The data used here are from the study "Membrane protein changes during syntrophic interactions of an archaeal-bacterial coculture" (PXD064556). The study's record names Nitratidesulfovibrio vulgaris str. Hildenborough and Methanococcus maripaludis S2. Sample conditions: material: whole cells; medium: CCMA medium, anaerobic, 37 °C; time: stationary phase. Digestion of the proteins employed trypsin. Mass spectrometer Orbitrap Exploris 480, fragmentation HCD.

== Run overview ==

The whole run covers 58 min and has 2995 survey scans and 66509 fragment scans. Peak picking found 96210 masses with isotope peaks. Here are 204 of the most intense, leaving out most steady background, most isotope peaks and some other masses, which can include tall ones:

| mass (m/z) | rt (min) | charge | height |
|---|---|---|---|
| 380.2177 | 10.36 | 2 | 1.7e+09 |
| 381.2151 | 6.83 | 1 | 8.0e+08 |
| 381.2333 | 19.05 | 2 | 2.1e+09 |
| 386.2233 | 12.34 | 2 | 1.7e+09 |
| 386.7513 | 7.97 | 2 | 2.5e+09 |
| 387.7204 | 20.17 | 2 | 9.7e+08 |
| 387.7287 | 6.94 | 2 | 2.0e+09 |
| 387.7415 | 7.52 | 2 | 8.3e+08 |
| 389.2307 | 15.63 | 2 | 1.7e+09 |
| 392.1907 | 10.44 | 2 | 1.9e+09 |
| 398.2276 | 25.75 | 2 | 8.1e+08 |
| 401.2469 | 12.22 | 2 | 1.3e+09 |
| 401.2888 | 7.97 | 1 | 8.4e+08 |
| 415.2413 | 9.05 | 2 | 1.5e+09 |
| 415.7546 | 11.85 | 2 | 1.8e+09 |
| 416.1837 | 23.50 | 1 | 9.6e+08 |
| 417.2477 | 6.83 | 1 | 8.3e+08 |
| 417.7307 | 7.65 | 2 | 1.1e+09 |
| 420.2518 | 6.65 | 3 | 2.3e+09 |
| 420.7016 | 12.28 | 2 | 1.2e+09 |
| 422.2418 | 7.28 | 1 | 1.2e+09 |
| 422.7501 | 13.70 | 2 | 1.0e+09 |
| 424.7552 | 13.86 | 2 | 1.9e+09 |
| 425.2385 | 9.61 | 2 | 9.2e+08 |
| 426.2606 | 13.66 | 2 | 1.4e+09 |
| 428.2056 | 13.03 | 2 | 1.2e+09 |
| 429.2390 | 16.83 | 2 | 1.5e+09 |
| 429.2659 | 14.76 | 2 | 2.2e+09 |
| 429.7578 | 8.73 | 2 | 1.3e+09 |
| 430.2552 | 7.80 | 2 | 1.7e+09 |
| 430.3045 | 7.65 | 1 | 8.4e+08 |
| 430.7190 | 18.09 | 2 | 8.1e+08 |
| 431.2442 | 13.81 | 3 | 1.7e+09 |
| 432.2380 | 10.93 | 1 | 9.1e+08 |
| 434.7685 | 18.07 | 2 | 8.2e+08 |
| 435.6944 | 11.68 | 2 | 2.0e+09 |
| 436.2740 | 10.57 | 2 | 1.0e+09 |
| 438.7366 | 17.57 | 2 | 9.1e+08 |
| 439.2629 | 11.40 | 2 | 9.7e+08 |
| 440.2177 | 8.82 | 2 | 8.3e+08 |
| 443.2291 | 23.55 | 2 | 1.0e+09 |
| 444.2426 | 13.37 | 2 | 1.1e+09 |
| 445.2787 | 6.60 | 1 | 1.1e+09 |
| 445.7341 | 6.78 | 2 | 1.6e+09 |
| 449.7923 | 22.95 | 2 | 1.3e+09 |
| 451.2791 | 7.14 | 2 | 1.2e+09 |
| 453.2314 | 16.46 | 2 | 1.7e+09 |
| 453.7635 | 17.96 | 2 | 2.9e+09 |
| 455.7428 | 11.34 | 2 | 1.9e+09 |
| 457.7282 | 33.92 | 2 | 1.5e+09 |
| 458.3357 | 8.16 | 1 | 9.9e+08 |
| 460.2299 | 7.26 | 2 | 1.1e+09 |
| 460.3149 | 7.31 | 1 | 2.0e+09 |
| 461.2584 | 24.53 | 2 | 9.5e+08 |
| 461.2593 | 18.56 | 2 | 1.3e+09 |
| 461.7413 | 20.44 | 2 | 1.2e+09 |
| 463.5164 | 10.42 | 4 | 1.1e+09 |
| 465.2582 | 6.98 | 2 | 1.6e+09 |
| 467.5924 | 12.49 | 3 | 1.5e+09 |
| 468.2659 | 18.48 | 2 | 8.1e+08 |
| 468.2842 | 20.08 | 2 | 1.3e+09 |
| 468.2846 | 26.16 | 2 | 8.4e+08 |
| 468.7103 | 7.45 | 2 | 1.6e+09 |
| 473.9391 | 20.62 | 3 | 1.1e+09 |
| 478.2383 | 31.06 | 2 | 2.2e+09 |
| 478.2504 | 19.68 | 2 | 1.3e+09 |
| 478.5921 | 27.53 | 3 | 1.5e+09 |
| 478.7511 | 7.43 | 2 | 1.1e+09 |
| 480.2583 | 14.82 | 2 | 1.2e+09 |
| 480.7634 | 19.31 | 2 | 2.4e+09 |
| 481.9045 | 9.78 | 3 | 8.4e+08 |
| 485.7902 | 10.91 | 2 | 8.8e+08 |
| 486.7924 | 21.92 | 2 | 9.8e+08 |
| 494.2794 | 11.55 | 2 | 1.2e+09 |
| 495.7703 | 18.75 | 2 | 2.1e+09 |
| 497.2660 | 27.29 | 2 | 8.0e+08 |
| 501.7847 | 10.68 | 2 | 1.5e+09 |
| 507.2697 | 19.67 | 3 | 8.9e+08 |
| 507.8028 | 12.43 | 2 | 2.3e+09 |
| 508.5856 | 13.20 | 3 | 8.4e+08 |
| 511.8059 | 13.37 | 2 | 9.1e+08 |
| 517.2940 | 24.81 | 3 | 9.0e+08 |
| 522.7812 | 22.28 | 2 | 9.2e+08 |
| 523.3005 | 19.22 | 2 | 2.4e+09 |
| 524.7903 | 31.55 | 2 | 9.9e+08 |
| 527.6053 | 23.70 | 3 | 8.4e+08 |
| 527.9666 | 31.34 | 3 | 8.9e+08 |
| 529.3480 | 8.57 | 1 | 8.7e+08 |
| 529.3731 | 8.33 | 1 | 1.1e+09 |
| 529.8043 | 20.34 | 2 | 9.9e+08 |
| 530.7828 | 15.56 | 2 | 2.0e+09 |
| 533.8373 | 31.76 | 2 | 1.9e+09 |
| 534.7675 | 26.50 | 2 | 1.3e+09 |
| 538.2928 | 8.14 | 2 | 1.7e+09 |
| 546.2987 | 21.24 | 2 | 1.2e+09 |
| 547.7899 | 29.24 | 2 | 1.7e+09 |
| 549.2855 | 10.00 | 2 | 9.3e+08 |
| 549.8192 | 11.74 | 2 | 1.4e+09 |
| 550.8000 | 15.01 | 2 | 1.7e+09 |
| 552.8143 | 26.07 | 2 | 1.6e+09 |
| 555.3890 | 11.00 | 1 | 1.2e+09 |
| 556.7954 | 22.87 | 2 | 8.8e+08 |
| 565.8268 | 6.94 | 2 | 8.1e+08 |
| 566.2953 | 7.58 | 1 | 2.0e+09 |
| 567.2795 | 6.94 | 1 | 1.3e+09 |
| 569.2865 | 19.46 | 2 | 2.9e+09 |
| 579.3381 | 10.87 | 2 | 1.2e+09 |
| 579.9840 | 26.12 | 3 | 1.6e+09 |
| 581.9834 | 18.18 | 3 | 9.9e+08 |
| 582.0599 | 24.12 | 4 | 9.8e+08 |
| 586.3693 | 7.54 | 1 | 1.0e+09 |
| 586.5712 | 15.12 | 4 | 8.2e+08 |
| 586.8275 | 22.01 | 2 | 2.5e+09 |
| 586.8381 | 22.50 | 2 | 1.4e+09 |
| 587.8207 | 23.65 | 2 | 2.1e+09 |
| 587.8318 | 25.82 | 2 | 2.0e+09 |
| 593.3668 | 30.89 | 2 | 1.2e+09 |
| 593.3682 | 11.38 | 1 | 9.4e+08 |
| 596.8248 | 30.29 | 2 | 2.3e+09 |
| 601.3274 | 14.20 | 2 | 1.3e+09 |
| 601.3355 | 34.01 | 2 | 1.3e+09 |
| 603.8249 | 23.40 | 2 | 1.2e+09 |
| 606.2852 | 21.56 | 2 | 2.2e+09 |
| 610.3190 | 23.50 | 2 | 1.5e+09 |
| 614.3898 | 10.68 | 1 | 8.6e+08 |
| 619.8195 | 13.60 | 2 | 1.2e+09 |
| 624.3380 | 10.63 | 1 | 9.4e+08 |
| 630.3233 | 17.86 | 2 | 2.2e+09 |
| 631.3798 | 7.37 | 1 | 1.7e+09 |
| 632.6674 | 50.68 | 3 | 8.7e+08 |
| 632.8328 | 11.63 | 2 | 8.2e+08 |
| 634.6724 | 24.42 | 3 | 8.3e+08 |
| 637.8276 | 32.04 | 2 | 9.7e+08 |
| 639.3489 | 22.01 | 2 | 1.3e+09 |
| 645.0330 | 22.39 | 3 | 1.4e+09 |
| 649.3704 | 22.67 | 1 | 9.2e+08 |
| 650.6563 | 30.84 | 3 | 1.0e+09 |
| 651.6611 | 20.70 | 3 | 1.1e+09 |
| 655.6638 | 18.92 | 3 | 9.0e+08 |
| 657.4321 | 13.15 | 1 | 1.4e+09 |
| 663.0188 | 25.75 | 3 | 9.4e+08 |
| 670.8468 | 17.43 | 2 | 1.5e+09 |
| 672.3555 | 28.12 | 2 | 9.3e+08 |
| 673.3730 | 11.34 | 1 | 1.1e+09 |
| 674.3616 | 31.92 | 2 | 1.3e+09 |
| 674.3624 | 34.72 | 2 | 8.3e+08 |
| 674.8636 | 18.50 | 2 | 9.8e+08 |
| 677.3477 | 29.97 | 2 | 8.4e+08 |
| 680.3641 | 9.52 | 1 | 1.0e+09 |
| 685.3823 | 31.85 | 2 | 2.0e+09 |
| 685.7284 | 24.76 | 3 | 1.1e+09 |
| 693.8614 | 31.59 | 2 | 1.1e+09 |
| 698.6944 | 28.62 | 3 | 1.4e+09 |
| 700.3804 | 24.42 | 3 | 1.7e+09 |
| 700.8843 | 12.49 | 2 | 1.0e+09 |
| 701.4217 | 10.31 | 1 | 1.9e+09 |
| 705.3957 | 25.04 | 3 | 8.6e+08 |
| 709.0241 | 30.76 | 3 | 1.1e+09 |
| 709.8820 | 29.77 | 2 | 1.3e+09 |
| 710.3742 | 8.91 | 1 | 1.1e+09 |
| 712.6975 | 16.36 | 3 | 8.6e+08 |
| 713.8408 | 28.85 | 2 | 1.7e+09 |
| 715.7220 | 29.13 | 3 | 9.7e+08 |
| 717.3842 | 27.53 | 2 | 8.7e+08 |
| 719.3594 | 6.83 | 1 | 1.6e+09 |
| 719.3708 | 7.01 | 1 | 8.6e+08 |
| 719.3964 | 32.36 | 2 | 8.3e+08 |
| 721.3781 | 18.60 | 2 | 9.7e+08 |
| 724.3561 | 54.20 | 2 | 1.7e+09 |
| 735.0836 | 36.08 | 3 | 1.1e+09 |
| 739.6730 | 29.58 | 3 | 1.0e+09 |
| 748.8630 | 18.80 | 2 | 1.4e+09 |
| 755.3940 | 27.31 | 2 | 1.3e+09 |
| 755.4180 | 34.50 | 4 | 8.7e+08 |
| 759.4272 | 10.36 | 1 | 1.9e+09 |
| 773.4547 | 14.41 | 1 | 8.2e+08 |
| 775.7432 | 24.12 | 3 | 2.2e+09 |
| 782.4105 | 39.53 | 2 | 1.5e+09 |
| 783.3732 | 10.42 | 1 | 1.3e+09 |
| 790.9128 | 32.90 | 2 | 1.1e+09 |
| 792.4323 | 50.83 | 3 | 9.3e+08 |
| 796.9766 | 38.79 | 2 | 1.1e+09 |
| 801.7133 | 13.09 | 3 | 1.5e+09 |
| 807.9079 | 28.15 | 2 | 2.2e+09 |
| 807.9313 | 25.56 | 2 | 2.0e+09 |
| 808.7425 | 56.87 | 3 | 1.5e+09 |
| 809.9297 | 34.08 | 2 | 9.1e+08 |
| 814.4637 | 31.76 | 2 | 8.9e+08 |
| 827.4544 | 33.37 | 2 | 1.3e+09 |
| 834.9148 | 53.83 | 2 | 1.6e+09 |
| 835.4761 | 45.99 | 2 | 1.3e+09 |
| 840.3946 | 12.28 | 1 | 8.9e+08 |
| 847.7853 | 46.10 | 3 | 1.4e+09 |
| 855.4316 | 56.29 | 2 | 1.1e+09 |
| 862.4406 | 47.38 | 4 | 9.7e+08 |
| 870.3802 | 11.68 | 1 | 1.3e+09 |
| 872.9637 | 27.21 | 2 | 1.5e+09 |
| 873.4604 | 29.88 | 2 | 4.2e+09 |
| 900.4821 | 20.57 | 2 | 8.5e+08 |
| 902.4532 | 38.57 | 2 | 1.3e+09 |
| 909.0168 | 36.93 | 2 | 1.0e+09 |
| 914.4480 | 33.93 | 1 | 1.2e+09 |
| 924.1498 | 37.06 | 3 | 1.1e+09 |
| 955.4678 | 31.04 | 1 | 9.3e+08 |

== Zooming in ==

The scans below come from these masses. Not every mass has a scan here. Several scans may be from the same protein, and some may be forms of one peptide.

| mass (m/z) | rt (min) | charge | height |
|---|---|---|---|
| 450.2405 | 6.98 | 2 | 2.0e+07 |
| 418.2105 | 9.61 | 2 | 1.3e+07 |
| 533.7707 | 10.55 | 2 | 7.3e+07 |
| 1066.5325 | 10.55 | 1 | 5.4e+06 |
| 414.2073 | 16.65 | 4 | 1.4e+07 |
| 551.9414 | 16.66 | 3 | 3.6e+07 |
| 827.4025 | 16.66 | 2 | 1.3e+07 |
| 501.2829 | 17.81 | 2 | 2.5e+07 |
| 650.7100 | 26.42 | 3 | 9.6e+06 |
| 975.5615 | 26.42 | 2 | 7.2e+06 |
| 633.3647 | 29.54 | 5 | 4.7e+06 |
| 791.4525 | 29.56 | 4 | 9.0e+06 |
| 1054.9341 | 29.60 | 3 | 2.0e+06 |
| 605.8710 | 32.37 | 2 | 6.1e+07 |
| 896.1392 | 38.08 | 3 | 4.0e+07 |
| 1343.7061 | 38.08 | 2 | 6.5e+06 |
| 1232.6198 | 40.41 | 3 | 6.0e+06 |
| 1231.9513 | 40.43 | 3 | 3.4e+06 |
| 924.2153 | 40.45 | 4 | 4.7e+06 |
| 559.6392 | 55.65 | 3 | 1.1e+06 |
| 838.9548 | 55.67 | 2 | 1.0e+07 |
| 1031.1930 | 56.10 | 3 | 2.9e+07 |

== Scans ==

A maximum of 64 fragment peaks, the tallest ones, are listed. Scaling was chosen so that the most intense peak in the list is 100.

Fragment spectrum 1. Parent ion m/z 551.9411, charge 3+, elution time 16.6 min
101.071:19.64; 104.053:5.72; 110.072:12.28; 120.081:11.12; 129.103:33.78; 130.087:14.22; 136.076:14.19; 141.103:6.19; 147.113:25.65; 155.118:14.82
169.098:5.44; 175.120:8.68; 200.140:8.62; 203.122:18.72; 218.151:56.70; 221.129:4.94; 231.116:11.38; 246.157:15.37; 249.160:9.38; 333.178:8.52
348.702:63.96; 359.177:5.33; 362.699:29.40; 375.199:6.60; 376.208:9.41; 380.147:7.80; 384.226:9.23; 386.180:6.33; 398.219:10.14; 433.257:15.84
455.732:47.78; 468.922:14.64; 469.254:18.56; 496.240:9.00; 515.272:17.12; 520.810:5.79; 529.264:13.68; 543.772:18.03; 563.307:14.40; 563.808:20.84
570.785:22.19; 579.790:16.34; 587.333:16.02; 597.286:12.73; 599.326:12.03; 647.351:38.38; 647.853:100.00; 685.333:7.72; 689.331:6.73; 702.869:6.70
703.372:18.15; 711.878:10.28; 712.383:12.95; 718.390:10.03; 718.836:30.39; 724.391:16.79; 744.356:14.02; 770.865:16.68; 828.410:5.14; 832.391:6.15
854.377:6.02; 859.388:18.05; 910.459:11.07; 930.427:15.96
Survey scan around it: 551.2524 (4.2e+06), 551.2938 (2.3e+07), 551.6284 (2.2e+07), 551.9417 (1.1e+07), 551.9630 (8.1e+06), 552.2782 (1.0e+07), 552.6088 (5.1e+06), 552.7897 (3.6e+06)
Likeliest peptide: LYRPGHADFTYDAK
Match confidence: 0.99
What each peak is: y1 +K at 147.113, y2 +A at 218.151, y3 +D at 333.178, y4 +Y at 496.240, y5 +T at 597.286, y6 +F at 744.356, y7 +D at 859.388, y8 +A at 930.427, y12^2+ at 689.331, y13^2+ +Y at 770.865, b3 +LYR at 433.257, b5 +PG at 587.333, b6 +H at 724.391, b6^2+ at 362.699, b7^2+ +A at 398.219, b8 +D at 910.459, b8^2+ at 455.732, b9^2+ +F at 529.264, b10^2+ +T at 579.790, b12^2+ +YD at 718.836, y1-H2O at 129.103, y1-NH3 at 130.087, y2-H2O at 200.140, b10-H2O^2+ at 570.785, a2 at 249.160, internal TYD at 380.147, immonium H at 110.072, immonium F at 120.081, immonium Y at 136.076

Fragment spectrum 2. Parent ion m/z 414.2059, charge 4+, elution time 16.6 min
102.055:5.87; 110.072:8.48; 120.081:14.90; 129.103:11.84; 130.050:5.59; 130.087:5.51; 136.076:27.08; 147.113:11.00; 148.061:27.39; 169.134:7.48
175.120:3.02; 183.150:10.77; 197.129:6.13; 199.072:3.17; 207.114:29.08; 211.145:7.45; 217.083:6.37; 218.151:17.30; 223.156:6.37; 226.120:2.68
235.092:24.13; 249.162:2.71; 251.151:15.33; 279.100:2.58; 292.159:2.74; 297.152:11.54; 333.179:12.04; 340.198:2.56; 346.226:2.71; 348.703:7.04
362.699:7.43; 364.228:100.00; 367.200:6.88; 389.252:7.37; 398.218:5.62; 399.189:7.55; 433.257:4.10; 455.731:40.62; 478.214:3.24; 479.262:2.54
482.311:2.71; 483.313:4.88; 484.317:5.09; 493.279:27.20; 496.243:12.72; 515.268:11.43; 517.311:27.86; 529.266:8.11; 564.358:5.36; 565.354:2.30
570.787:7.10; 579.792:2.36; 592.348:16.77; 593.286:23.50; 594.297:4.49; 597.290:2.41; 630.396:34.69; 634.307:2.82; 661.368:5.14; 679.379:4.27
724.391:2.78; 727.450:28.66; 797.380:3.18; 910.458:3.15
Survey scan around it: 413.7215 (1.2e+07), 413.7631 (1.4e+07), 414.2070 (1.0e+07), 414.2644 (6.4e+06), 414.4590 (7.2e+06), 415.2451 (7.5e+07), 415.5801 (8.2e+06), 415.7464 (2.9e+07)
The same neutral mass as scan 1, at another charge and at about the same time. Recurring here: that scan's b8^2+, b9^2+, b10^2+, y1, y2, y3, y4 and y5.
Likeliest peptide: LYRPGHADFTYDAK
Match confidence: 0.90
What each peak is: y1 +K at 147.113, y2 +A at 218.151, y3 +D at 333.179, y4 +Y at 496.243, y5 +T at 597.290, b3 +LYR at 433.257, b6 +PGH at 724.391, b6^2+ at 362.699, b7^2+ +A at 398.218, b8 +D at 910.458, b8^2+ at 455.731, b9^2+ +F at 529.266, b10^2+ +T at 579.792, y1-H2O at 129.103, y1-NH3 at 130.087, b10-H2O^2+ at 570.787, a2 at 249.162, immonium H at 110.072, immonium F at 120.081, immonium Y at 136.076
Another precursor seems to contribute: VPLQTLR (2+), giving y1 at 175.120, b2 at 197.129, y3 at 389.252, y4 at 517.311, y5 at 630.396, y6 at 727.450

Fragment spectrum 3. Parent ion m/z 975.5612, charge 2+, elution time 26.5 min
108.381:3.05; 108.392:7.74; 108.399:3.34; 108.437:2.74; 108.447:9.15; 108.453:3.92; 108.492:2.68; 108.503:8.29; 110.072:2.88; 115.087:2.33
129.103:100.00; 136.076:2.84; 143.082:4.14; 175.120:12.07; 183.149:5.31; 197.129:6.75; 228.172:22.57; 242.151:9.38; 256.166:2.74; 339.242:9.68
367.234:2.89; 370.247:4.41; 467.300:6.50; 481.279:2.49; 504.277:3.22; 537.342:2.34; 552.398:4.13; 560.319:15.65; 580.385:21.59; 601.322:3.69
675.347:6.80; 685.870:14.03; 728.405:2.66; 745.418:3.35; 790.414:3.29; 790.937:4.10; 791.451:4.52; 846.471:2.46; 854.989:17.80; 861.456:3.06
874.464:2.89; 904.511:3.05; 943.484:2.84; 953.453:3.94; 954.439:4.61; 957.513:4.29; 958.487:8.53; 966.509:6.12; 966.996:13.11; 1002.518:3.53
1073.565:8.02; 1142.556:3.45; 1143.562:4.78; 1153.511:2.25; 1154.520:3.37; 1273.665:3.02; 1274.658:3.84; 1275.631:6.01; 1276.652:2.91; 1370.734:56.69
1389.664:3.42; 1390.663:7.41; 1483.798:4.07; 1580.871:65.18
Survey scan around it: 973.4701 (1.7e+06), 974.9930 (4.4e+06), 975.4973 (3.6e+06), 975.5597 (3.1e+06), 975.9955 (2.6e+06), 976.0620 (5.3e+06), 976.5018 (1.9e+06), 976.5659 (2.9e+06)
Likeliest peptide: AAVKPIPSIAQEQITIDR
Match confidence: 0.99
What each peak is: y1 +R at 175.120, y4 +TID at 504.277, y6 +QI at 745.418, y7 +E at 874.464, y8 +Q at 1002.518, y9 +A at 1073.565, y11 +SI at 1273.665, y12 +P at 1370.734, y12^2+ at 685.870, y13 +I at 1483.798, y14 +P at 1580.871, y14^2+ at 790.937, y15^2+ +K at 854.989, y16^2+ +V at 904.511, b2 +AA at 143.082, b3 +V at 242.151, b4 +K at 370.247, b5 +P at 467.300, b6 +I at 580.385, y6-NH3 at 728.405, y15-NH3^2+ at 846.471, a2 at 115.087, internal VK at 228.172, internal KPI at 339.242, y11 iso1 at 1274.658

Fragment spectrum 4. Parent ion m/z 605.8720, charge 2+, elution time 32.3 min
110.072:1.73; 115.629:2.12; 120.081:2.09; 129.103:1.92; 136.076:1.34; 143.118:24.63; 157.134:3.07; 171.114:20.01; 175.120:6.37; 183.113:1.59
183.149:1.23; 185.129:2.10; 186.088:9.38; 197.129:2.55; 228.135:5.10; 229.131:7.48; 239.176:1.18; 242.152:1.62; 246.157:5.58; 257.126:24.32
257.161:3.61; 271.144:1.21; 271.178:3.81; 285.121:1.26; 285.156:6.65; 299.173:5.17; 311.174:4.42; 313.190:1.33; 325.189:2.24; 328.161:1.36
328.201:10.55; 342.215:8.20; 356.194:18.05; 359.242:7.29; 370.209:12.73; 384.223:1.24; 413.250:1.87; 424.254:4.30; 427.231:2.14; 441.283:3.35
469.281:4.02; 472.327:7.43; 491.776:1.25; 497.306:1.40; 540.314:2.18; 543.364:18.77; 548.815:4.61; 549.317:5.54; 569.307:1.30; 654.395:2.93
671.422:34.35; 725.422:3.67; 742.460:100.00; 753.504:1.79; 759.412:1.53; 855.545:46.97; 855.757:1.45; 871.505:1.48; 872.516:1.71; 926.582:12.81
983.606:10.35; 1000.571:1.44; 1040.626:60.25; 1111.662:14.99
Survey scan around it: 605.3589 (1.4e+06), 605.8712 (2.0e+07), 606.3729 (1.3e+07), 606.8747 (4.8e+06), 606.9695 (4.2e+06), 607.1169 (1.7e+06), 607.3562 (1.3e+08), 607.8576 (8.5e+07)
Likeliest peptide: VAGGAIAQALLAR
Match confidence: 0.99
What each peak is: y1 +R at 175.120, y2 +A at 246.157, y3 +L at 359.242, y4 +L at 472.327, y5 +A at 543.364, y6 +Q at 671.422, y7 +A at 742.460, y8 +I at 855.545, y9 +A at 926.582, y10 +G at 983.606, y11 +G at 1040.626, y12 +A at 1111.662, b2 +VA at 171.114, b3 +G at 228.135, b4 +G at 285.156, b5 +A at 356.194, b6 +I at 469.281, b7 +A at 540.314, y2-NH3 at 229.131, y3-NH3 at 342.215, y6-NH3 at 654.395, a2 at 143.118, a4 at 257.161, a5 at 328.201, a6 at 441.283, internal AI-CO at 157.134, internal AI at 185.129, internal AGG at 186.088, internal GAI at 242.152, internal AGGA at 257.126, internal GGAI at 299.173, internal IAQ at 313.190, internal AIAQ at 384.223

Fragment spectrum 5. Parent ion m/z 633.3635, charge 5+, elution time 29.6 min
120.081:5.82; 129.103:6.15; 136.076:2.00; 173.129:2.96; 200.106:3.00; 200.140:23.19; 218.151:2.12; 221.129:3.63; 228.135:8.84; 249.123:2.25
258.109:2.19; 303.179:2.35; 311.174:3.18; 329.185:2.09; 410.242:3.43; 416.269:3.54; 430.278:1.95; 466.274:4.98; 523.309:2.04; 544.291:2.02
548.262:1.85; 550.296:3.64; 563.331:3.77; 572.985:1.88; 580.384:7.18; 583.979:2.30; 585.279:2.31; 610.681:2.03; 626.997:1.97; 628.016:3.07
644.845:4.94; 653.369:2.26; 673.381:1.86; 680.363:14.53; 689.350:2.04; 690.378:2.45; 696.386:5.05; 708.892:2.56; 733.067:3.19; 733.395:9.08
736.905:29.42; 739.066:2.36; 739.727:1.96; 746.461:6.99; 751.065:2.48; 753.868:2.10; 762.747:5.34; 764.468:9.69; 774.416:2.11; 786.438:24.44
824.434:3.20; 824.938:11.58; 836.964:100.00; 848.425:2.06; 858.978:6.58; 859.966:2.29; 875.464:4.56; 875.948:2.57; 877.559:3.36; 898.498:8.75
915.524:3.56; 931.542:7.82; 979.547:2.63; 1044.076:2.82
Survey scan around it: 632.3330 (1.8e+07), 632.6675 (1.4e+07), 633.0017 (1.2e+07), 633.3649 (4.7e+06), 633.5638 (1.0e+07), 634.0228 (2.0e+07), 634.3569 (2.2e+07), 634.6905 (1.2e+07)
Likeliest peptide: AAVKPIPSIAQEQITIDRDGKPSALFIAGR
Match confidence: 0.90
What each peak is: y3 +AGR at 303.179, y4 +I at 416.269, y5 +F at 563.331, y9 at 931.542, y9^2+ at 466.274, y16^2+ at 858.978, y16^3+ at 572.985, y17^2+ +I at 915.524, y17^3+ at 610.681, y18^2+ +Q at 979.547, y18^3+ at 653.369, y19^2+ +E at 1044.076, y19^3+ at 696.386, y20^3+ +Q at 739.066, y21^3+ +A at 762.747, b6 at 580.384, b8 +PS at 764.468, b9 +I at 877.559, b8-H2O at 746.461, b9-H2O^2+ at 430.278, immonium F at 120.081

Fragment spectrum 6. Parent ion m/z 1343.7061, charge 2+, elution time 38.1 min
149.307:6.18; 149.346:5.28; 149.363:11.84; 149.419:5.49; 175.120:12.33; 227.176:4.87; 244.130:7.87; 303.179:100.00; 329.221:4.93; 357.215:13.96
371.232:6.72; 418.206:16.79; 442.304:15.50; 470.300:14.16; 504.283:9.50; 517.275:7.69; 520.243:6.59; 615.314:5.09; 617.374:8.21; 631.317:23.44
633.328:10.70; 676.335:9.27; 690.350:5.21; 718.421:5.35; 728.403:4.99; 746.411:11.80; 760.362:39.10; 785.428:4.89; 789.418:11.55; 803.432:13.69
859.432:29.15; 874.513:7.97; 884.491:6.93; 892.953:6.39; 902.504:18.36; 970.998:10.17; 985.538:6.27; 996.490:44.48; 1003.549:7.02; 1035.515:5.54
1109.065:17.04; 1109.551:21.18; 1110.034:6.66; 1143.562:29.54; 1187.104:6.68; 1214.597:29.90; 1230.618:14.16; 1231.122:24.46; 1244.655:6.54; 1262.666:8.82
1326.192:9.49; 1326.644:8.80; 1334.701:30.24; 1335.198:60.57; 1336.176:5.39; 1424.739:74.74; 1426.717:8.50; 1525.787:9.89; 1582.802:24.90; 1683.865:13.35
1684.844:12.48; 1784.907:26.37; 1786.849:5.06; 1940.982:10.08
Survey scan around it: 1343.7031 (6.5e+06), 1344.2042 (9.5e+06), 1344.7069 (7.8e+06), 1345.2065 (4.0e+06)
Likeliest peptide: LLSGVFEGVTTGTPIAFHVENVDQR
Match confidence: 0.99
What each peak is: y1 +R at 175.120, y2 +Q at 303.179, y3 +D at 418.206, y4 +V at 517.275, y5 +N at 631.317, y6 +E at 760.362, y7 +V at 859.432, y8 +H at 996.490, y9 +F at 1143.562, y10 +A at 1214.597, y12 +PI at 1424.739, y13 +T at 1525.787, y14 +G at 1582.802, y15 +T at 1683.865, y16 +T at 1784.907, y16^2+ at 892.953, y18 +GV at 1940.982, y18^2+ at 970.998, y19^2+ +E at 1035.515, y20^2+ +F at 1109.065, y22^2+ +GV at 1187.104, y23^2+ +S at 1230.618, b2 +LL at 227.176, b4 +SG at 371.232, b5 +V at 470.300, b6 +F at 617.374, b7 +E at 746.411, b8 +G at 803.432, b9 +V at 902.504, b10 +T at 1003.549, b13 +TGT at 1262.666, b7-H2O at 728.403, b8-H2O at 785.428, b9-H2O at 884.491, b10-H2O at 985.538, b13-H2O at 1244.655, a5 at 442.304, a7 at 718.421, a9 at 874.513, precursor-H2O^2+ at 1334.701, precursor-NH3^2+ at 1335.198, internal SGV at 244.130, internal LSGV at 357.215, y23^2+ iso1 at 1231.122

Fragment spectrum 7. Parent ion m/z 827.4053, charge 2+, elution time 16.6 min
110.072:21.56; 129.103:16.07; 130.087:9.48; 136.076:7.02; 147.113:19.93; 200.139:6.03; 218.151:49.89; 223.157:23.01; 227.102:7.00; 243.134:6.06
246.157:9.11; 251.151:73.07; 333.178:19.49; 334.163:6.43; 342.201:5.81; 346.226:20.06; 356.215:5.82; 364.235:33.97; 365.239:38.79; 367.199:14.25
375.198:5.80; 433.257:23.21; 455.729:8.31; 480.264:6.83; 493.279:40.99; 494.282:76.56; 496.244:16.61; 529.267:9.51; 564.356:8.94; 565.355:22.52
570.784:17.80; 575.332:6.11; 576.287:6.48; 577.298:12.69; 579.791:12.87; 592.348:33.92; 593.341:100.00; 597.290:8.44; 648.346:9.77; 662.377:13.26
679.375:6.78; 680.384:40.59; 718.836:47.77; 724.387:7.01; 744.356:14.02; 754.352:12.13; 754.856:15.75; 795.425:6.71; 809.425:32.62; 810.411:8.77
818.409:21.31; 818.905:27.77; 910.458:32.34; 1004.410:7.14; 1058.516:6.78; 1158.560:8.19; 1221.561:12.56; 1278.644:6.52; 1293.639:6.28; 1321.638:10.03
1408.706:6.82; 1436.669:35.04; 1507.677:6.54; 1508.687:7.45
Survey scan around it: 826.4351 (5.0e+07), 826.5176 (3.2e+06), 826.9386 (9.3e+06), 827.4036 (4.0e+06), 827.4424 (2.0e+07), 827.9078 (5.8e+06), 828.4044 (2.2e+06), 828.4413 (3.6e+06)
The same neutral mass as scan 2, in a different charge state and at about the same time. The peaks in common include that scan's b8^2+, b9^2+, b10^2+, y1, y2, y3, y4 and y5.
Likeliest peptide: LYRPGHADFTYDAK
Match confidence: 0.99
What each peak is: y1 +K at 147.113, y2 +A at 218.151, y3 +D at 333.178, y4 +Y at 496.244, y5 +T at 597.290, y6 +F at 744.356, y11 at 1221.561, b3 +LYR at 433.257, b6 +PGH at 724.387, b7 +A at 795.425, b8 +D at 910.458, b8^2+ at 455.729, b9^2+ +F at 529.267, b10 +T at 1158.560, b10^2+ at 579.791, b11 +Y at 1321.638, b12 +D at 1436.669, b12^2+ at 718.836, b13^2+ +A at 754.352, y1-H2O at 129.103, y1-NH3 at 130.087, y2-H2O at 200.139, b10-H2O^2+ at 570.784, a11 at 1293.639, precursor-H2O^2+ at 818.409, precursor-NH3^2+ at 818.905, immonium H at 110.072, immonium Y at 136.076, b13^2+ iso1 at 754.856

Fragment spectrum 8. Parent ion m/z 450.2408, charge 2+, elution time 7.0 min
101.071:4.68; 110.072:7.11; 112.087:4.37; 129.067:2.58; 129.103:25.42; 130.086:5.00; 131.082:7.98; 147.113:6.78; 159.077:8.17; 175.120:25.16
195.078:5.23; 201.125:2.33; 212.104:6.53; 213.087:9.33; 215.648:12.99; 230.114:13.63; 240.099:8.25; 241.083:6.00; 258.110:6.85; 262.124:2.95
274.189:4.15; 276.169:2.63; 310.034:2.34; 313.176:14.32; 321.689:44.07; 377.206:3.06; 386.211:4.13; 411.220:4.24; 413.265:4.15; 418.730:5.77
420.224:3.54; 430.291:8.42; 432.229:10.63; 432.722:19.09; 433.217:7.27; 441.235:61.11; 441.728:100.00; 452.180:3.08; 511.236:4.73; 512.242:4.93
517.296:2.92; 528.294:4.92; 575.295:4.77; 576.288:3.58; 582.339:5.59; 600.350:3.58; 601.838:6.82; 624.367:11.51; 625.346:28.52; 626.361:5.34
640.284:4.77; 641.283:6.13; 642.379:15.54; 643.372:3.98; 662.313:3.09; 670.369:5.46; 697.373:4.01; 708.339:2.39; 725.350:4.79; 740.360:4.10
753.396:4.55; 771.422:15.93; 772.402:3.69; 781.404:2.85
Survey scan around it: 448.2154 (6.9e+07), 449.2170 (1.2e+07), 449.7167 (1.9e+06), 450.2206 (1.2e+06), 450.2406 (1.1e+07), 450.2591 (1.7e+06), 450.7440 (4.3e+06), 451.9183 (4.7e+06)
Likeliest peptide: QEPDRVR
Match confidence: 0.99
What each peak is: y1 +R at 175.120, y2 +V at 274.189, y3 +R at 430.291, y5^2+ +PD at 321.689, y6 +E at 771.422, y6^2+ at 386.211, b2 +QE at 258.110, y3-NH3 at 413.265, y4-NH3 at 528.294, y5-H2O at 624.367, y5-NH3 at 625.346, y5-NH3^2+ at 313.176, y6-H2O at 753.396, y6-H2O^2+ at 377.206, b2-H2O at 240.099, b2-NH3 at 241.083, b4-H2O at 452.180, b6-NH3 at 708.339, a1 at 101.071, a2 at 230.114, precursor-H2O^2+ at 441.235, precursor-NH3^2+ at 441.728, internal PD at 213.087, immonium R-NH3 at 112.087

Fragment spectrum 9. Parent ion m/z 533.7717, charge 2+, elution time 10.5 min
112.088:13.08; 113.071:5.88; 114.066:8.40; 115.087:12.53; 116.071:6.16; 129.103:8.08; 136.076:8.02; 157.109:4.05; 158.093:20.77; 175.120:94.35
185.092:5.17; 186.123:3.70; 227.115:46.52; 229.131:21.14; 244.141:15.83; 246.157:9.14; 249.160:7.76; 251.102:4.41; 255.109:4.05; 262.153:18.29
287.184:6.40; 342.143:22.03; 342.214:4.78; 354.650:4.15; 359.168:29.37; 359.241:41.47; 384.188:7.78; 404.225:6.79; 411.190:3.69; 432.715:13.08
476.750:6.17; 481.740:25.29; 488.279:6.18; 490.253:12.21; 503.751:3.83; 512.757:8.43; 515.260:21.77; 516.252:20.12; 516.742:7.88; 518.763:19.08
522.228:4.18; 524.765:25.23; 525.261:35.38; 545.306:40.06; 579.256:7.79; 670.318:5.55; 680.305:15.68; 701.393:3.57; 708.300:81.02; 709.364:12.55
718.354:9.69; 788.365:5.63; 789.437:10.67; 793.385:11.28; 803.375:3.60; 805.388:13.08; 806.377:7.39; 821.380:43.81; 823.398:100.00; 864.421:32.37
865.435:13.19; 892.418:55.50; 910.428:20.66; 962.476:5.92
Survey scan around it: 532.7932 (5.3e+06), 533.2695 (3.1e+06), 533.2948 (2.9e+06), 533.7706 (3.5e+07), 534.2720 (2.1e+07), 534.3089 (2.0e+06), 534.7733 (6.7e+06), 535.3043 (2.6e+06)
Likeliest peptide: SRDYGEIAR
Match confidence: 0.99
What each peak is: y1 +R at 175.120, y2 +A at 246.157, y3 +I at 359.241, y4 +E at 488.279, y5 +G at 545.306, y7 +DY at 823.398, y8^2+ +R at 490.253, b2 +SR at 244.141, b3 +D at 359.168, b4 +Y at 522.228, b5 +G at 579.256, b6 +E at 708.300, b6^2+ at 354.650, b7 +I at 821.380, b7^2+ at 411.190, b8 +A at 892.418, y1-H2O at 157.109, y1-NH3 at 158.093, y2-NH3 at 229.131, y3-NH3 at 342.214, y7-H2O at 805.388, y7-NH3 at 806.377, y8-NH3 at 962.476, y8-NH3^2+ at 481.740, b2-NH3 at 227.115, b3-NH3 at 342.143, b7-H2O at 803.375, a6 at 680.305, a7 at 793.385, a8 at 864.421, precursor-H2O^2+ at 524.765, precursor-NH3^2+ at 525.261, immonium R-NH3 at 112.088, immonium Y at 136.076

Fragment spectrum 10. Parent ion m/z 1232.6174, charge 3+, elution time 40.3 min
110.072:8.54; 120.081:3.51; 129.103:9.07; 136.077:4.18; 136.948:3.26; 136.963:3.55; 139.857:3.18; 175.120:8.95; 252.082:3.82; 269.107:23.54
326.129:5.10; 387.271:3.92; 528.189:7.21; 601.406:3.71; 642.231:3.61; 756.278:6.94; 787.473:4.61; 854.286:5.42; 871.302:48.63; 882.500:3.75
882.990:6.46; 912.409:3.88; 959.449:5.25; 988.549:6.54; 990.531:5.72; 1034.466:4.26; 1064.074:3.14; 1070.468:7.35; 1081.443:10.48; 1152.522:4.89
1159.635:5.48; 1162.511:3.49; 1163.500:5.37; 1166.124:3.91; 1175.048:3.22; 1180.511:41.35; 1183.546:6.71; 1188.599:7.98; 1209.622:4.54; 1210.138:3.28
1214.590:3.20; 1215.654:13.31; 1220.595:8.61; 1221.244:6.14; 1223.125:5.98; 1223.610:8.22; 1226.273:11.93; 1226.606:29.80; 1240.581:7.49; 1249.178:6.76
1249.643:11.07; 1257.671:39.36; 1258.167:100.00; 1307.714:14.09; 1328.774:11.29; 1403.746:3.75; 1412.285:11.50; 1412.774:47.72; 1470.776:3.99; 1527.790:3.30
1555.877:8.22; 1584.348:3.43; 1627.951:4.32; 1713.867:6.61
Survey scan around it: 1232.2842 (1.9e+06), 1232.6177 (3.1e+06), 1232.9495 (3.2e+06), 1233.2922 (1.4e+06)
Likeliest peptide: MHGSDNNDPIVPSGFFTN[Deamidated]HAGGILGGISNGETIVLR picked at isotope +1
Match confidence: 0.90
What each peak is: y1 +R at 175.120, y3 +VL at 387.271, y5 +TI at 601.406, y7 +GE at 787.473, y9 +SN at 988.549, y12 +GGI at 1215.654, y13 +L at 1328.774, y16 +GGI at 1555.877, y18^2+ +HA at 882.500, y20^2+ +TN[Deamidated] at 990.531, y21^2+ +F at 1064.074, y23^2+ +GF at 1166.124, y24^2+ +S at 1209.622, y25^2+ +P at 1258.167, y28^2+ +PIV at 1412.774, y34^2+ at 1713.867, y35^3+ +H at 1188.599, b2 +MH at 269.107, b3 +G at 326.129, b5 +SD at 528.189, b6 +N at 642.231, b7 +N at 756.278, b8 +D at 871.302, b10 +PI at 1081.443, b11 +V at 1180.511, b20^2+ at 1070.468, b24^2+ at 1240.581, y25-NH3^2+ at 1249.643, y28-H2O^2+ at 1403.746, b8-NH3 at 854.286, b11-H2O at 1162.511, b11-NH3 at 1163.500, a11 at 1152.522, precursor-H2O^3+ at 1226.273, precursor-NH3^3+ at 1226.606, immonium H at 110.072, immonium F at 120.081

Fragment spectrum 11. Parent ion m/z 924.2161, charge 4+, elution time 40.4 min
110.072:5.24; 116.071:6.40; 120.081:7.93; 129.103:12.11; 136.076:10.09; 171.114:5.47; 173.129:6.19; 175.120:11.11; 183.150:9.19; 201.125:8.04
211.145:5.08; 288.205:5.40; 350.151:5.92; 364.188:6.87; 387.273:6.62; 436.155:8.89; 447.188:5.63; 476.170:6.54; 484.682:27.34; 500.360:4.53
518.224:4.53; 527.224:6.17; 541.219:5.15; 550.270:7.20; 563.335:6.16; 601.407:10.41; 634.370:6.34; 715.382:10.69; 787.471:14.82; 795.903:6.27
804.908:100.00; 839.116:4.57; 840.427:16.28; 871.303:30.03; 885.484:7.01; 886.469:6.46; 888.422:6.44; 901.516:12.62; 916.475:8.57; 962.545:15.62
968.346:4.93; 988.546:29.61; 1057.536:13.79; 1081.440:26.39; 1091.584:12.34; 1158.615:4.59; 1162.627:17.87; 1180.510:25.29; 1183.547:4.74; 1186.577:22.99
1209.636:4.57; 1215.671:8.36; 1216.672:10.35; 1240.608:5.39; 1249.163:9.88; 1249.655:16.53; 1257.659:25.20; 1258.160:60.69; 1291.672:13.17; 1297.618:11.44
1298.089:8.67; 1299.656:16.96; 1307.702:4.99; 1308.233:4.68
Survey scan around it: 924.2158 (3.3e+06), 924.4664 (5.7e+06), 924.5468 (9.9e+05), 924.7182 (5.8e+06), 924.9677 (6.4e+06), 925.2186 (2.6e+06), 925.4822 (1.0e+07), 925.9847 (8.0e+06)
Likeliest peptide: MHGSDNNDPIVPSGFFTNHAGGILGGISNGETIVLR
Match confidence: 0.90
What each peak is: y1 +R at 175.120, y2 +L at 288.205, y3 +V at 387.273, y4 +I at 500.360, y5 +T at 601.407, y7 +GE at 787.471, y8 +N at 901.516, y9 +S at 988.546, y12 +GGI at 1215.671, y25^2+ at 1257.659, b8 at 871.303, b8^2+ at 436.155, b9 +P at 968.346, b9^2+ at 484.682, b10 +I at 1081.440, b10^2+ at 541.219, b11 +V at 1180.510, b23^2+ at 1183.547, y25-NH3^2+ at 1249.163, b9-NH3^2+ at 476.170, immonium H at 110.072, immonium F at 120.081, y12 iso1 at 1216.672, y25-NH3^2+ iso1 at 1249.655, y25^2+ iso1 at 1258.160
Another precursor seems to contribute: TVYWIEGDGIGPEVWK (2+), giving b2 at 201.125, b3 at 364.188, b4 at 550.270, y6 at 715.382, y8 at 885.484, y10 at 1057.536, y11 at 1186.577, y12 at 1299.656

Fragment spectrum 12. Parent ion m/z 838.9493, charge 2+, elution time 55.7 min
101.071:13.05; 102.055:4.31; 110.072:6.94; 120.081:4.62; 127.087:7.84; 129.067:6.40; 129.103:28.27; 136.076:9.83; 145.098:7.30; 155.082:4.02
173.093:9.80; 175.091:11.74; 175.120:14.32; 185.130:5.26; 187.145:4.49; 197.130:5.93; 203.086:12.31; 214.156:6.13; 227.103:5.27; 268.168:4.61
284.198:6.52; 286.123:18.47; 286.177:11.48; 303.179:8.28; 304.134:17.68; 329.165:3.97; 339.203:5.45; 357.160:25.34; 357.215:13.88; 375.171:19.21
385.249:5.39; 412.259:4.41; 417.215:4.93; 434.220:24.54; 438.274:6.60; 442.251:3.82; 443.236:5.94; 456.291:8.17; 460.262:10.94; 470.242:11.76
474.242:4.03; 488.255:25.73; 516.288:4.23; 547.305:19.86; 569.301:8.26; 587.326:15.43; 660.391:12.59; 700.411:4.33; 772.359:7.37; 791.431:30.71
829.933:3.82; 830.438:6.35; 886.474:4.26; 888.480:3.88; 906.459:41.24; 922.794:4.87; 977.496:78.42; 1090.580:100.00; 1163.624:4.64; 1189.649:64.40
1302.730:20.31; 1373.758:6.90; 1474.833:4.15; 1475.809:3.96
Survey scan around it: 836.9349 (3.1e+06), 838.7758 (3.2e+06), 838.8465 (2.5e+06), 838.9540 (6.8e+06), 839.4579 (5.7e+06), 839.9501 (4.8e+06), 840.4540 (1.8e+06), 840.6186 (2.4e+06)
Likeliest peptide: AMTALVLADMLLMQR
Match confidence: 0.99
What each peak is: y1 +R at 175.120, y2 +Q at 303.179, y3 +M at 434.220, y4 +L at 547.305, y5 +L at 660.391, y6 +M at 791.431, y7 +D at 906.459, y8 +A at 977.496, y9 +L at 1090.580, y10 +V at 1189.649, y11 +L at 1302.730, b2 +AM at 203.086, b3 +T at 304.134, b4 +A at 375.171, b5 +L at 488.255, b6 +V at 587.326, b7 +L at 700.411, b9 +AD at 886.474, b3-H2O at 286.123, b4-H2O at 357.160, b5-H2O at 470.242, a2 at 175.091, a5 at 460.262, precursor-NH3^2+ at 830.438, internal TA-CO at 145.098, internal TA-H2O at 155.082, internal TA at 173.093, internal AL at 185.130, internal TAL-H2O at 268.168, internal ALV at 284.198, internal TAL at 286.177, internal TALV at 385.249, immonium Q at 101.071

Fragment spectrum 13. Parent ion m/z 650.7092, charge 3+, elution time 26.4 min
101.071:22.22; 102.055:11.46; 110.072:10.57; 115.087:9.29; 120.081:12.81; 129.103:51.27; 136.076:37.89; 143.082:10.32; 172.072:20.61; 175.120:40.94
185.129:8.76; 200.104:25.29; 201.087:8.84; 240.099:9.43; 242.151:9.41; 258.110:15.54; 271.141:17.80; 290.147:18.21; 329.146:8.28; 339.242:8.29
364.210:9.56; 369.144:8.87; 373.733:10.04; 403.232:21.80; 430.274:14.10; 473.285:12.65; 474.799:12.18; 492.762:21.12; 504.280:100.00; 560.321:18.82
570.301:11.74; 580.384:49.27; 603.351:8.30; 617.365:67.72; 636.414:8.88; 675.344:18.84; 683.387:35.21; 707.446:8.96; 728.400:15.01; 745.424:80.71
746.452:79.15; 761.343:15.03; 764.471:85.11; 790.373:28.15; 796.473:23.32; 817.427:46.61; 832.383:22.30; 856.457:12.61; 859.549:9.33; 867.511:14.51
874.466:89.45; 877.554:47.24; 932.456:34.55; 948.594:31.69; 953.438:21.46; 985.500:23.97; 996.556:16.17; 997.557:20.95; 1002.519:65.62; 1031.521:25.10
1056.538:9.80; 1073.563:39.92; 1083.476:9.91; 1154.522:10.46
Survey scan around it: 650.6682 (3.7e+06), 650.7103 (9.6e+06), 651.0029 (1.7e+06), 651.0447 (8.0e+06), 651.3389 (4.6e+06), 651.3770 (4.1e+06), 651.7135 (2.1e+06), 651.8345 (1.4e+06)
Same neutral mass as scan 3, at another charge and at about the same time. Recurring here: that scan's b3, b6, y1, y4, y6, y7, y8 and y9.
Likeliest peptide: AAVKPIPSIAQEQITIDR
Match confidence: 0.99
What each peak is: y1 +R at 175.120, y2 +D at 290.147, y3 +I at 403.232, y4 +T at 504.280, y5 +I at 617.365, y6 +Q at 745.424, y7 +E at 874.466, y8 +Q at 1002.519, y9 +A at 1073.563, b2 +AA at 143.082, b3 +V at 242.151, b6 +KPI at 580.384, b8 +PS at 764.471, b9 +I at 877.554, b10 +A at 948.594, b10^2+ at 474.799, b12^2+ +QE at 603.351, y6-NH3 at 728.400, y6-H2O^2+ at 364.210, y7-H2O at 856.457, y8-NH3 at 985.500, y8-H2O^2+ at 492.762, y9-NH3 at 1056.538, b8-H2O at 746.452, b8-H2O^2+ at 373.733, b9-H2O at 859.549, b9-H2O^2+ at 430.274, a2 at 115.087, internal IA at 185.129, internal AQ at 200.104, internal QE-H2O at 240.099, internal QE at 258.110, internal AQE at 329.146, internal KPI at 339.242, immonium Q at 101.071, immonium E at 102.055
Another precursor seems to contribute: GNVVDPTEMIAR (2+), giving b2 at 172.072, b3 at 271.141, y7 at 817.427, y8 at 932.456, y9 at 1031.521

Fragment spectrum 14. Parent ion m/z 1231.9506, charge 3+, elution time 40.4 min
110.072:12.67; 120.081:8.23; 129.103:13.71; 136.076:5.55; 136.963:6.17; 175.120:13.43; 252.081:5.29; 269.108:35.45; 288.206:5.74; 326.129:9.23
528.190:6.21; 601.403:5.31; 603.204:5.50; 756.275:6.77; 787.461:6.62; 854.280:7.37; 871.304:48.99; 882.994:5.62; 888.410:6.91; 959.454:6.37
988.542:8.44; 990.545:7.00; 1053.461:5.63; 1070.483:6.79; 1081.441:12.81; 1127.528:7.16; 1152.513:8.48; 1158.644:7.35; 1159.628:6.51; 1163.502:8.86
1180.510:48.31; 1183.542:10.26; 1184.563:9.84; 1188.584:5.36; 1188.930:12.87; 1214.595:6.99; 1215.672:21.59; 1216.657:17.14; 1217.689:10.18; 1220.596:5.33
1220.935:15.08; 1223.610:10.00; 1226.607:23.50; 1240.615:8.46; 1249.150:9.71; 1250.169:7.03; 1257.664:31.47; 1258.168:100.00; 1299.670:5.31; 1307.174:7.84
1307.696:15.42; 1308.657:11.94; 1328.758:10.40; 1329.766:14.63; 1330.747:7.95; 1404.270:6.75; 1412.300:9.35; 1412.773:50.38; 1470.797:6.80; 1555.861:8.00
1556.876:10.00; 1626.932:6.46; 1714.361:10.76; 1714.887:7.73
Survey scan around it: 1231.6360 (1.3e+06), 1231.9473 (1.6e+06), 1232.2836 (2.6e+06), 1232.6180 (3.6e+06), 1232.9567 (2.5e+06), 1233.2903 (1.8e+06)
Same neutral mass as scan 11, in a different charge state and at about the same time. The peaks in common include scan 11's b11, b23^2+, y1, y2, y5, y9, y12 and y25^2+.
Likeliest peptide: MHGSDNNDPIVPSGFFTNHAGGILGGISNGETIVLR
Match confidence: 0.90
What each peak is: y1 +R at 175.120, y2 +L at 288.206, y5 +TIV at 601.403, y9 at 988.542, y11 +GI at 1158.644, y12 +G at 1215.672, y13 +L at 1328.758, y17 at 1626.932, y25^2+ at 1257.664, b2 +MH at 269.108, b3 +G at 326.129, b5 +SD at 528.190, b7 +NN at 756.275, b8 +D at 871.304, b10 +PI at 1081.441, b11 +V at 1180.510, b23^2+ at 1183.542, y25-NH3^2+ at 1249.150, b8-NH3 at 854.280, a11 at 1152.513, immonium H at 110.072, immonium F at 120.081, y13 iso1 at 1329.766

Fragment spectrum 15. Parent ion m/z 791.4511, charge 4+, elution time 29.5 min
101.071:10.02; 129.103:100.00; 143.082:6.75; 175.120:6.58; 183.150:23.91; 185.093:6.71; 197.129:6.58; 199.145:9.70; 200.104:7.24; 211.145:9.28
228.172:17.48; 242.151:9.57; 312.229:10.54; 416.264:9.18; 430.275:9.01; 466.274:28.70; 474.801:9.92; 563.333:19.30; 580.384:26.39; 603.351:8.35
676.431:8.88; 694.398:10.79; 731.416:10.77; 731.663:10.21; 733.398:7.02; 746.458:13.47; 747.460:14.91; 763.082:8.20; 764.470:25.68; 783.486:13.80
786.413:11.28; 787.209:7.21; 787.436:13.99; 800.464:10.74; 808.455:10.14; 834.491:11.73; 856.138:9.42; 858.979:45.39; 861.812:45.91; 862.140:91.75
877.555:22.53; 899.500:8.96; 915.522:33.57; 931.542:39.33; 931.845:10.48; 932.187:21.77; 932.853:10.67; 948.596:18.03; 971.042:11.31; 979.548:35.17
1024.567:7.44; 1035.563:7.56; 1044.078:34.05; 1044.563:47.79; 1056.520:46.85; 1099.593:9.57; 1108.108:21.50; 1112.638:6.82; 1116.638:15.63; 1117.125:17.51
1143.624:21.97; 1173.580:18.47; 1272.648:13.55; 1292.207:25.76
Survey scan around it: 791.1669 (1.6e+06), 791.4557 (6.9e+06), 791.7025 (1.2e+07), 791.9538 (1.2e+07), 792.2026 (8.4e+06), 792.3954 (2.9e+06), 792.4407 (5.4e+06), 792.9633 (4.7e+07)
Same neutral mass as scan 5, at another charge and at about the same time. Recurring here: scan 5's y4, y5, y9, y9^2+, y16^2+, y17^2+, y18^2+ and y19^2+.
Likeliest peptide: AAVKPIPSIAQEQITIDRDGKPSALFIAGR
Match confidence: 0.99
What each peak is: y1 +R at 175.120, y4 +IAG at 416.264, y5 +F at 563.333, y7 +AL at 747.460, y8 +S at 834.491, y9 +P at 931.542, y9^2+ at 466.274, y13^2+ at 694.398, y15^2+ +ID at 808.455, y16^2+ +T at 858.979, y17^2+ +I at 915.522, y18^2+ +Q at 979.548, y19^2+ +E at 1044.078, y20^2+ +Q at 1108.108, y21^2+ +A at 1143.624, y24^2+ +PSI at 1292.207, y24^3+ at 861.812, y25^3+ +I at 899.500, y26^3+ +P at 931.845, b2 +AA at 143.082, b3 +V at 242.151, b6 +KPI at 580.384, b8 +PS at 764.470, b9 +I at 877.555, b10 +A at 948.596, b10^2+ at 474.801, b12^2+ +QE at 603.351, y18-NH3^2+ at 971.042, y19-NH3^2+ at 1035.563, y20-NH3^2+ at 1099.593, b8-H2O at 746.458, b9-H2O^2+ at 430.275, internal PI-CO at 183.150, internal PS at 185.093, internal AQ at 200.104, internal PI at 211.145, internal VK at 228.172, immonium Q at 101.071, y24^3+ iso1 at 862.140, y26^3+ iso1 at 932.187

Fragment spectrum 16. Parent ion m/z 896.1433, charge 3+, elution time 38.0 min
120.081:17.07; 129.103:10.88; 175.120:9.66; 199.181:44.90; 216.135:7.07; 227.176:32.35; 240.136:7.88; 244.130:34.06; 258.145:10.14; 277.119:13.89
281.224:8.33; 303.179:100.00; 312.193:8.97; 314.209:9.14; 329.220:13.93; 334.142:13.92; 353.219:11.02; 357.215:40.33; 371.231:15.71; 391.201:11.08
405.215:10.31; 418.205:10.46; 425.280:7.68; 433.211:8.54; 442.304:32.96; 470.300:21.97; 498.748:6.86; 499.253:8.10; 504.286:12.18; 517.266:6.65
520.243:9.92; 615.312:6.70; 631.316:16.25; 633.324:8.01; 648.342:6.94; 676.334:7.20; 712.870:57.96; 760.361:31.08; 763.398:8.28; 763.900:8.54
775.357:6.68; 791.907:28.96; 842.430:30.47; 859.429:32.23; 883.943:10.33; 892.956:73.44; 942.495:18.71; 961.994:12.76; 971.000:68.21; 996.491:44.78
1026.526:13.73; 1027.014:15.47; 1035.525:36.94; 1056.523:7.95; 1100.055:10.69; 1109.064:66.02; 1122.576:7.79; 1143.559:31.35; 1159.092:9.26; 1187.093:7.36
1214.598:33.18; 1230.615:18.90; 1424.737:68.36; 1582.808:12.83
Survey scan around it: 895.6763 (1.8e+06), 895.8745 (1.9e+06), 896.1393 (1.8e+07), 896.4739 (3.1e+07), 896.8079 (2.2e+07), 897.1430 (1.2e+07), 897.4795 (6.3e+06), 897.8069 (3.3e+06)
Same neutral mass as scan 6, at another charge and at about the same time. Recurring here: that scan's y12, y14, y16^2+, y18^2+, y19^2+, y20^2+, y22^2+ and y23^2+.
Likeliest peptide: LLSGVFEGVTTGTPIAFHVENVDQR
Match confidence: 0.99
What each peak is: y1 +R at 175.120, y2 +Q at 303.179, y3 +D at 418.205, y5 +NV at 631.316, y6 +E at 760.361, y7 +V at 859.429, y8 +H at 996.491, y8^2+ at 498.748, y9 +F at 1143.559, y10 +A at 1214.598, y12 +PI at 1424.737, y12^2+ at 712.870, y13^2+ +T at 763.398, y14 +G at 1582.808, y14^2+ at 791.907, y15^2+ +T at 842.430, y16^2+ +T at 892.956, y17^2+ +V at 942.495, y18^2+ +G at 971.000, y19^2+ +E at 1035.525, y20^2+ +F at 1109.064, y22^2+ +GV at 1187.093, y23^2+ +S at 1230.615, b2 +LL at 227.176, b3 +S at 314.209, b4 +G at 371.231, b5 +V at 470.300, y16-H2O^2+ at 883.943, y18-H2O^2+ at 961.994, y19-H2O^2+ at 1026.526, y19-NH3^2+ at 1027.014, y20-H2O^2+ at 1100.055, b4-H2O at 353.219, a2 at 199.181, a5 at 442.304, internal LSG-H2O at 240.136, internal SGV at 244.130, internal LSG at 258.145, internal FE at 277.119, internal TPI at 312.193, internal FEG at 334.142, internal LSGV at 357.215, internal SGVF at 391.201, internal GVFE at 433.211, immonium F at 120.081, y8^2+ iso1 at 499.253, y13^2+ iso1 at 763.900

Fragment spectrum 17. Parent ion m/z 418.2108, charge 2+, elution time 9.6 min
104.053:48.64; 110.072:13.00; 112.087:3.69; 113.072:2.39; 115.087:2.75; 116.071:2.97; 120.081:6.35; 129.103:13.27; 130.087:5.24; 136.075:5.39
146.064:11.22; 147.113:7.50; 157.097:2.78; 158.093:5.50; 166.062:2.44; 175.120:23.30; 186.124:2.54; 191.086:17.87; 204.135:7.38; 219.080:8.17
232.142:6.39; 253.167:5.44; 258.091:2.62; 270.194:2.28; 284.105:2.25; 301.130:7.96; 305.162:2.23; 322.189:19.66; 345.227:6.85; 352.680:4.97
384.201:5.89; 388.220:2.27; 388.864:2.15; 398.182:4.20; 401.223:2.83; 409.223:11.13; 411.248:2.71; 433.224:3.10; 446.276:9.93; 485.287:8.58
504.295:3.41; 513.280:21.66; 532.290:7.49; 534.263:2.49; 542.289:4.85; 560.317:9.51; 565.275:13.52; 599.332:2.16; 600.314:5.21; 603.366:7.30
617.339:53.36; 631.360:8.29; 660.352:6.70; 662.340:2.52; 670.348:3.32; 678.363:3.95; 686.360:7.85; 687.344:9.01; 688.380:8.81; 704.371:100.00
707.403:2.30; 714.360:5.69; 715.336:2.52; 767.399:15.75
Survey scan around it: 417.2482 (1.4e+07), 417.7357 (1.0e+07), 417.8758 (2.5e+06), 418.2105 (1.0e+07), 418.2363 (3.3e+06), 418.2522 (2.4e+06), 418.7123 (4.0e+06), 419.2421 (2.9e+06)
Likeliest peptide: MSGNTLGR
Match confidence: 0.99
What each peak is: y1 +R at 175.120, y2 +G at 232.142, y3 +L at 345.227, y4 +T at 446.276, y5 +N at 560.317, y6 +G at 617.339, y7 +S at 704.371, b2 +MS at 219.080, y1-NH3 at 158.093, y6-H2O at 599.332, y6-NH3 at 600.314, y7-H2O at 686.360, y7-NH3 at 687.344, b3-H2O at 258.091, a2 at 191.086, immonium M at 104.053, immonium R-NH3 at 112.087
Another precursor seems to contribute: SPYHPQMVHR (3+), giving y3 at 411.248, y4 at 542.289, y5 at 670.348, y6 at 767.399

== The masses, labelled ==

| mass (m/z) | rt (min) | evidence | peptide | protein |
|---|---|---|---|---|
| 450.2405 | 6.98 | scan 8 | QEPDRVR | aroC |
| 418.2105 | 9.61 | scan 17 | MSGNTLGR | aroC |
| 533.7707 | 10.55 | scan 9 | SRDYGEIAR | aroC |
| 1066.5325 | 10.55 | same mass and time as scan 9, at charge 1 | SRDYGEIAR | aroC |
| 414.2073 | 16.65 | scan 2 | LYRPGHADFTYDAK | aroC |
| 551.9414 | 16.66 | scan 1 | LYRPGHADFTYDAK | aroC |
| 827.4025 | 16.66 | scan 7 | LYRPGHADFTYDAK | aroC |
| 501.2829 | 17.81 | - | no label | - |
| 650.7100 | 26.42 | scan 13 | AAVKPIPSIAQEQITIDR | aroC |
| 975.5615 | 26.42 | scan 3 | AAVKPIPSIAQEQITIDR | aroC |
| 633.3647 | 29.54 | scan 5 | AAVKPIPSIAQEQITIDRDGKPSALFIAGR | aroC |
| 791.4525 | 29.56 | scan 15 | AAVKPIPSIAQEQITIDRDGKPSALFIAGR | aroC |
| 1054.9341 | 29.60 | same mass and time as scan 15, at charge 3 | AAVKPIPSIAQEQITIDRDGKPSALFIAGR | aroC |
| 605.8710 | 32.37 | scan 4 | VAGGAIAQALLAR | aroC |
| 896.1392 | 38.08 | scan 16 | LLSGVFEGVTTGTPIAFHVENVDQR | aroC |
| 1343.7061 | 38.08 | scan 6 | LLSGVFEGVTTGTPIAFHVENVDQR | aroC |
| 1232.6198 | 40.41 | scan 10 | MHGSDNNDPIVPSGFFTN[Deamidated]HAGGILGGISNGETIVLR picked at isotope +1 | aroC |
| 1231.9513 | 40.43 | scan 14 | MHGSDNNDPIVPSGFFTNHAGGILGGISNGETIVLR | aroC |
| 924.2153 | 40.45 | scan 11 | MHGSDNNDPIVPSGFFTNHAGGILGGISNGETIVLR | aroC |
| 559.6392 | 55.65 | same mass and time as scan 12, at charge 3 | AMTALVLADMLLMQR | aroC |
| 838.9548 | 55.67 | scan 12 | AMTALVLADMLLMQR | aroC |
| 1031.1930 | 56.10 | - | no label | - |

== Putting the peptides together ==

- Scans 1, 2, 3, 4, 5, 6, 7, 8, 9, 10, 11, 12, 13, 14, 15, 16 and 17: 10 peptides of Chorismate synthase (aroC, Q72DN5, Nitratidesulfovibrio vulgaris). These scans cover residues 1-8, 60-114, 135-147, 253-318 and 333-347 of its 354 residues.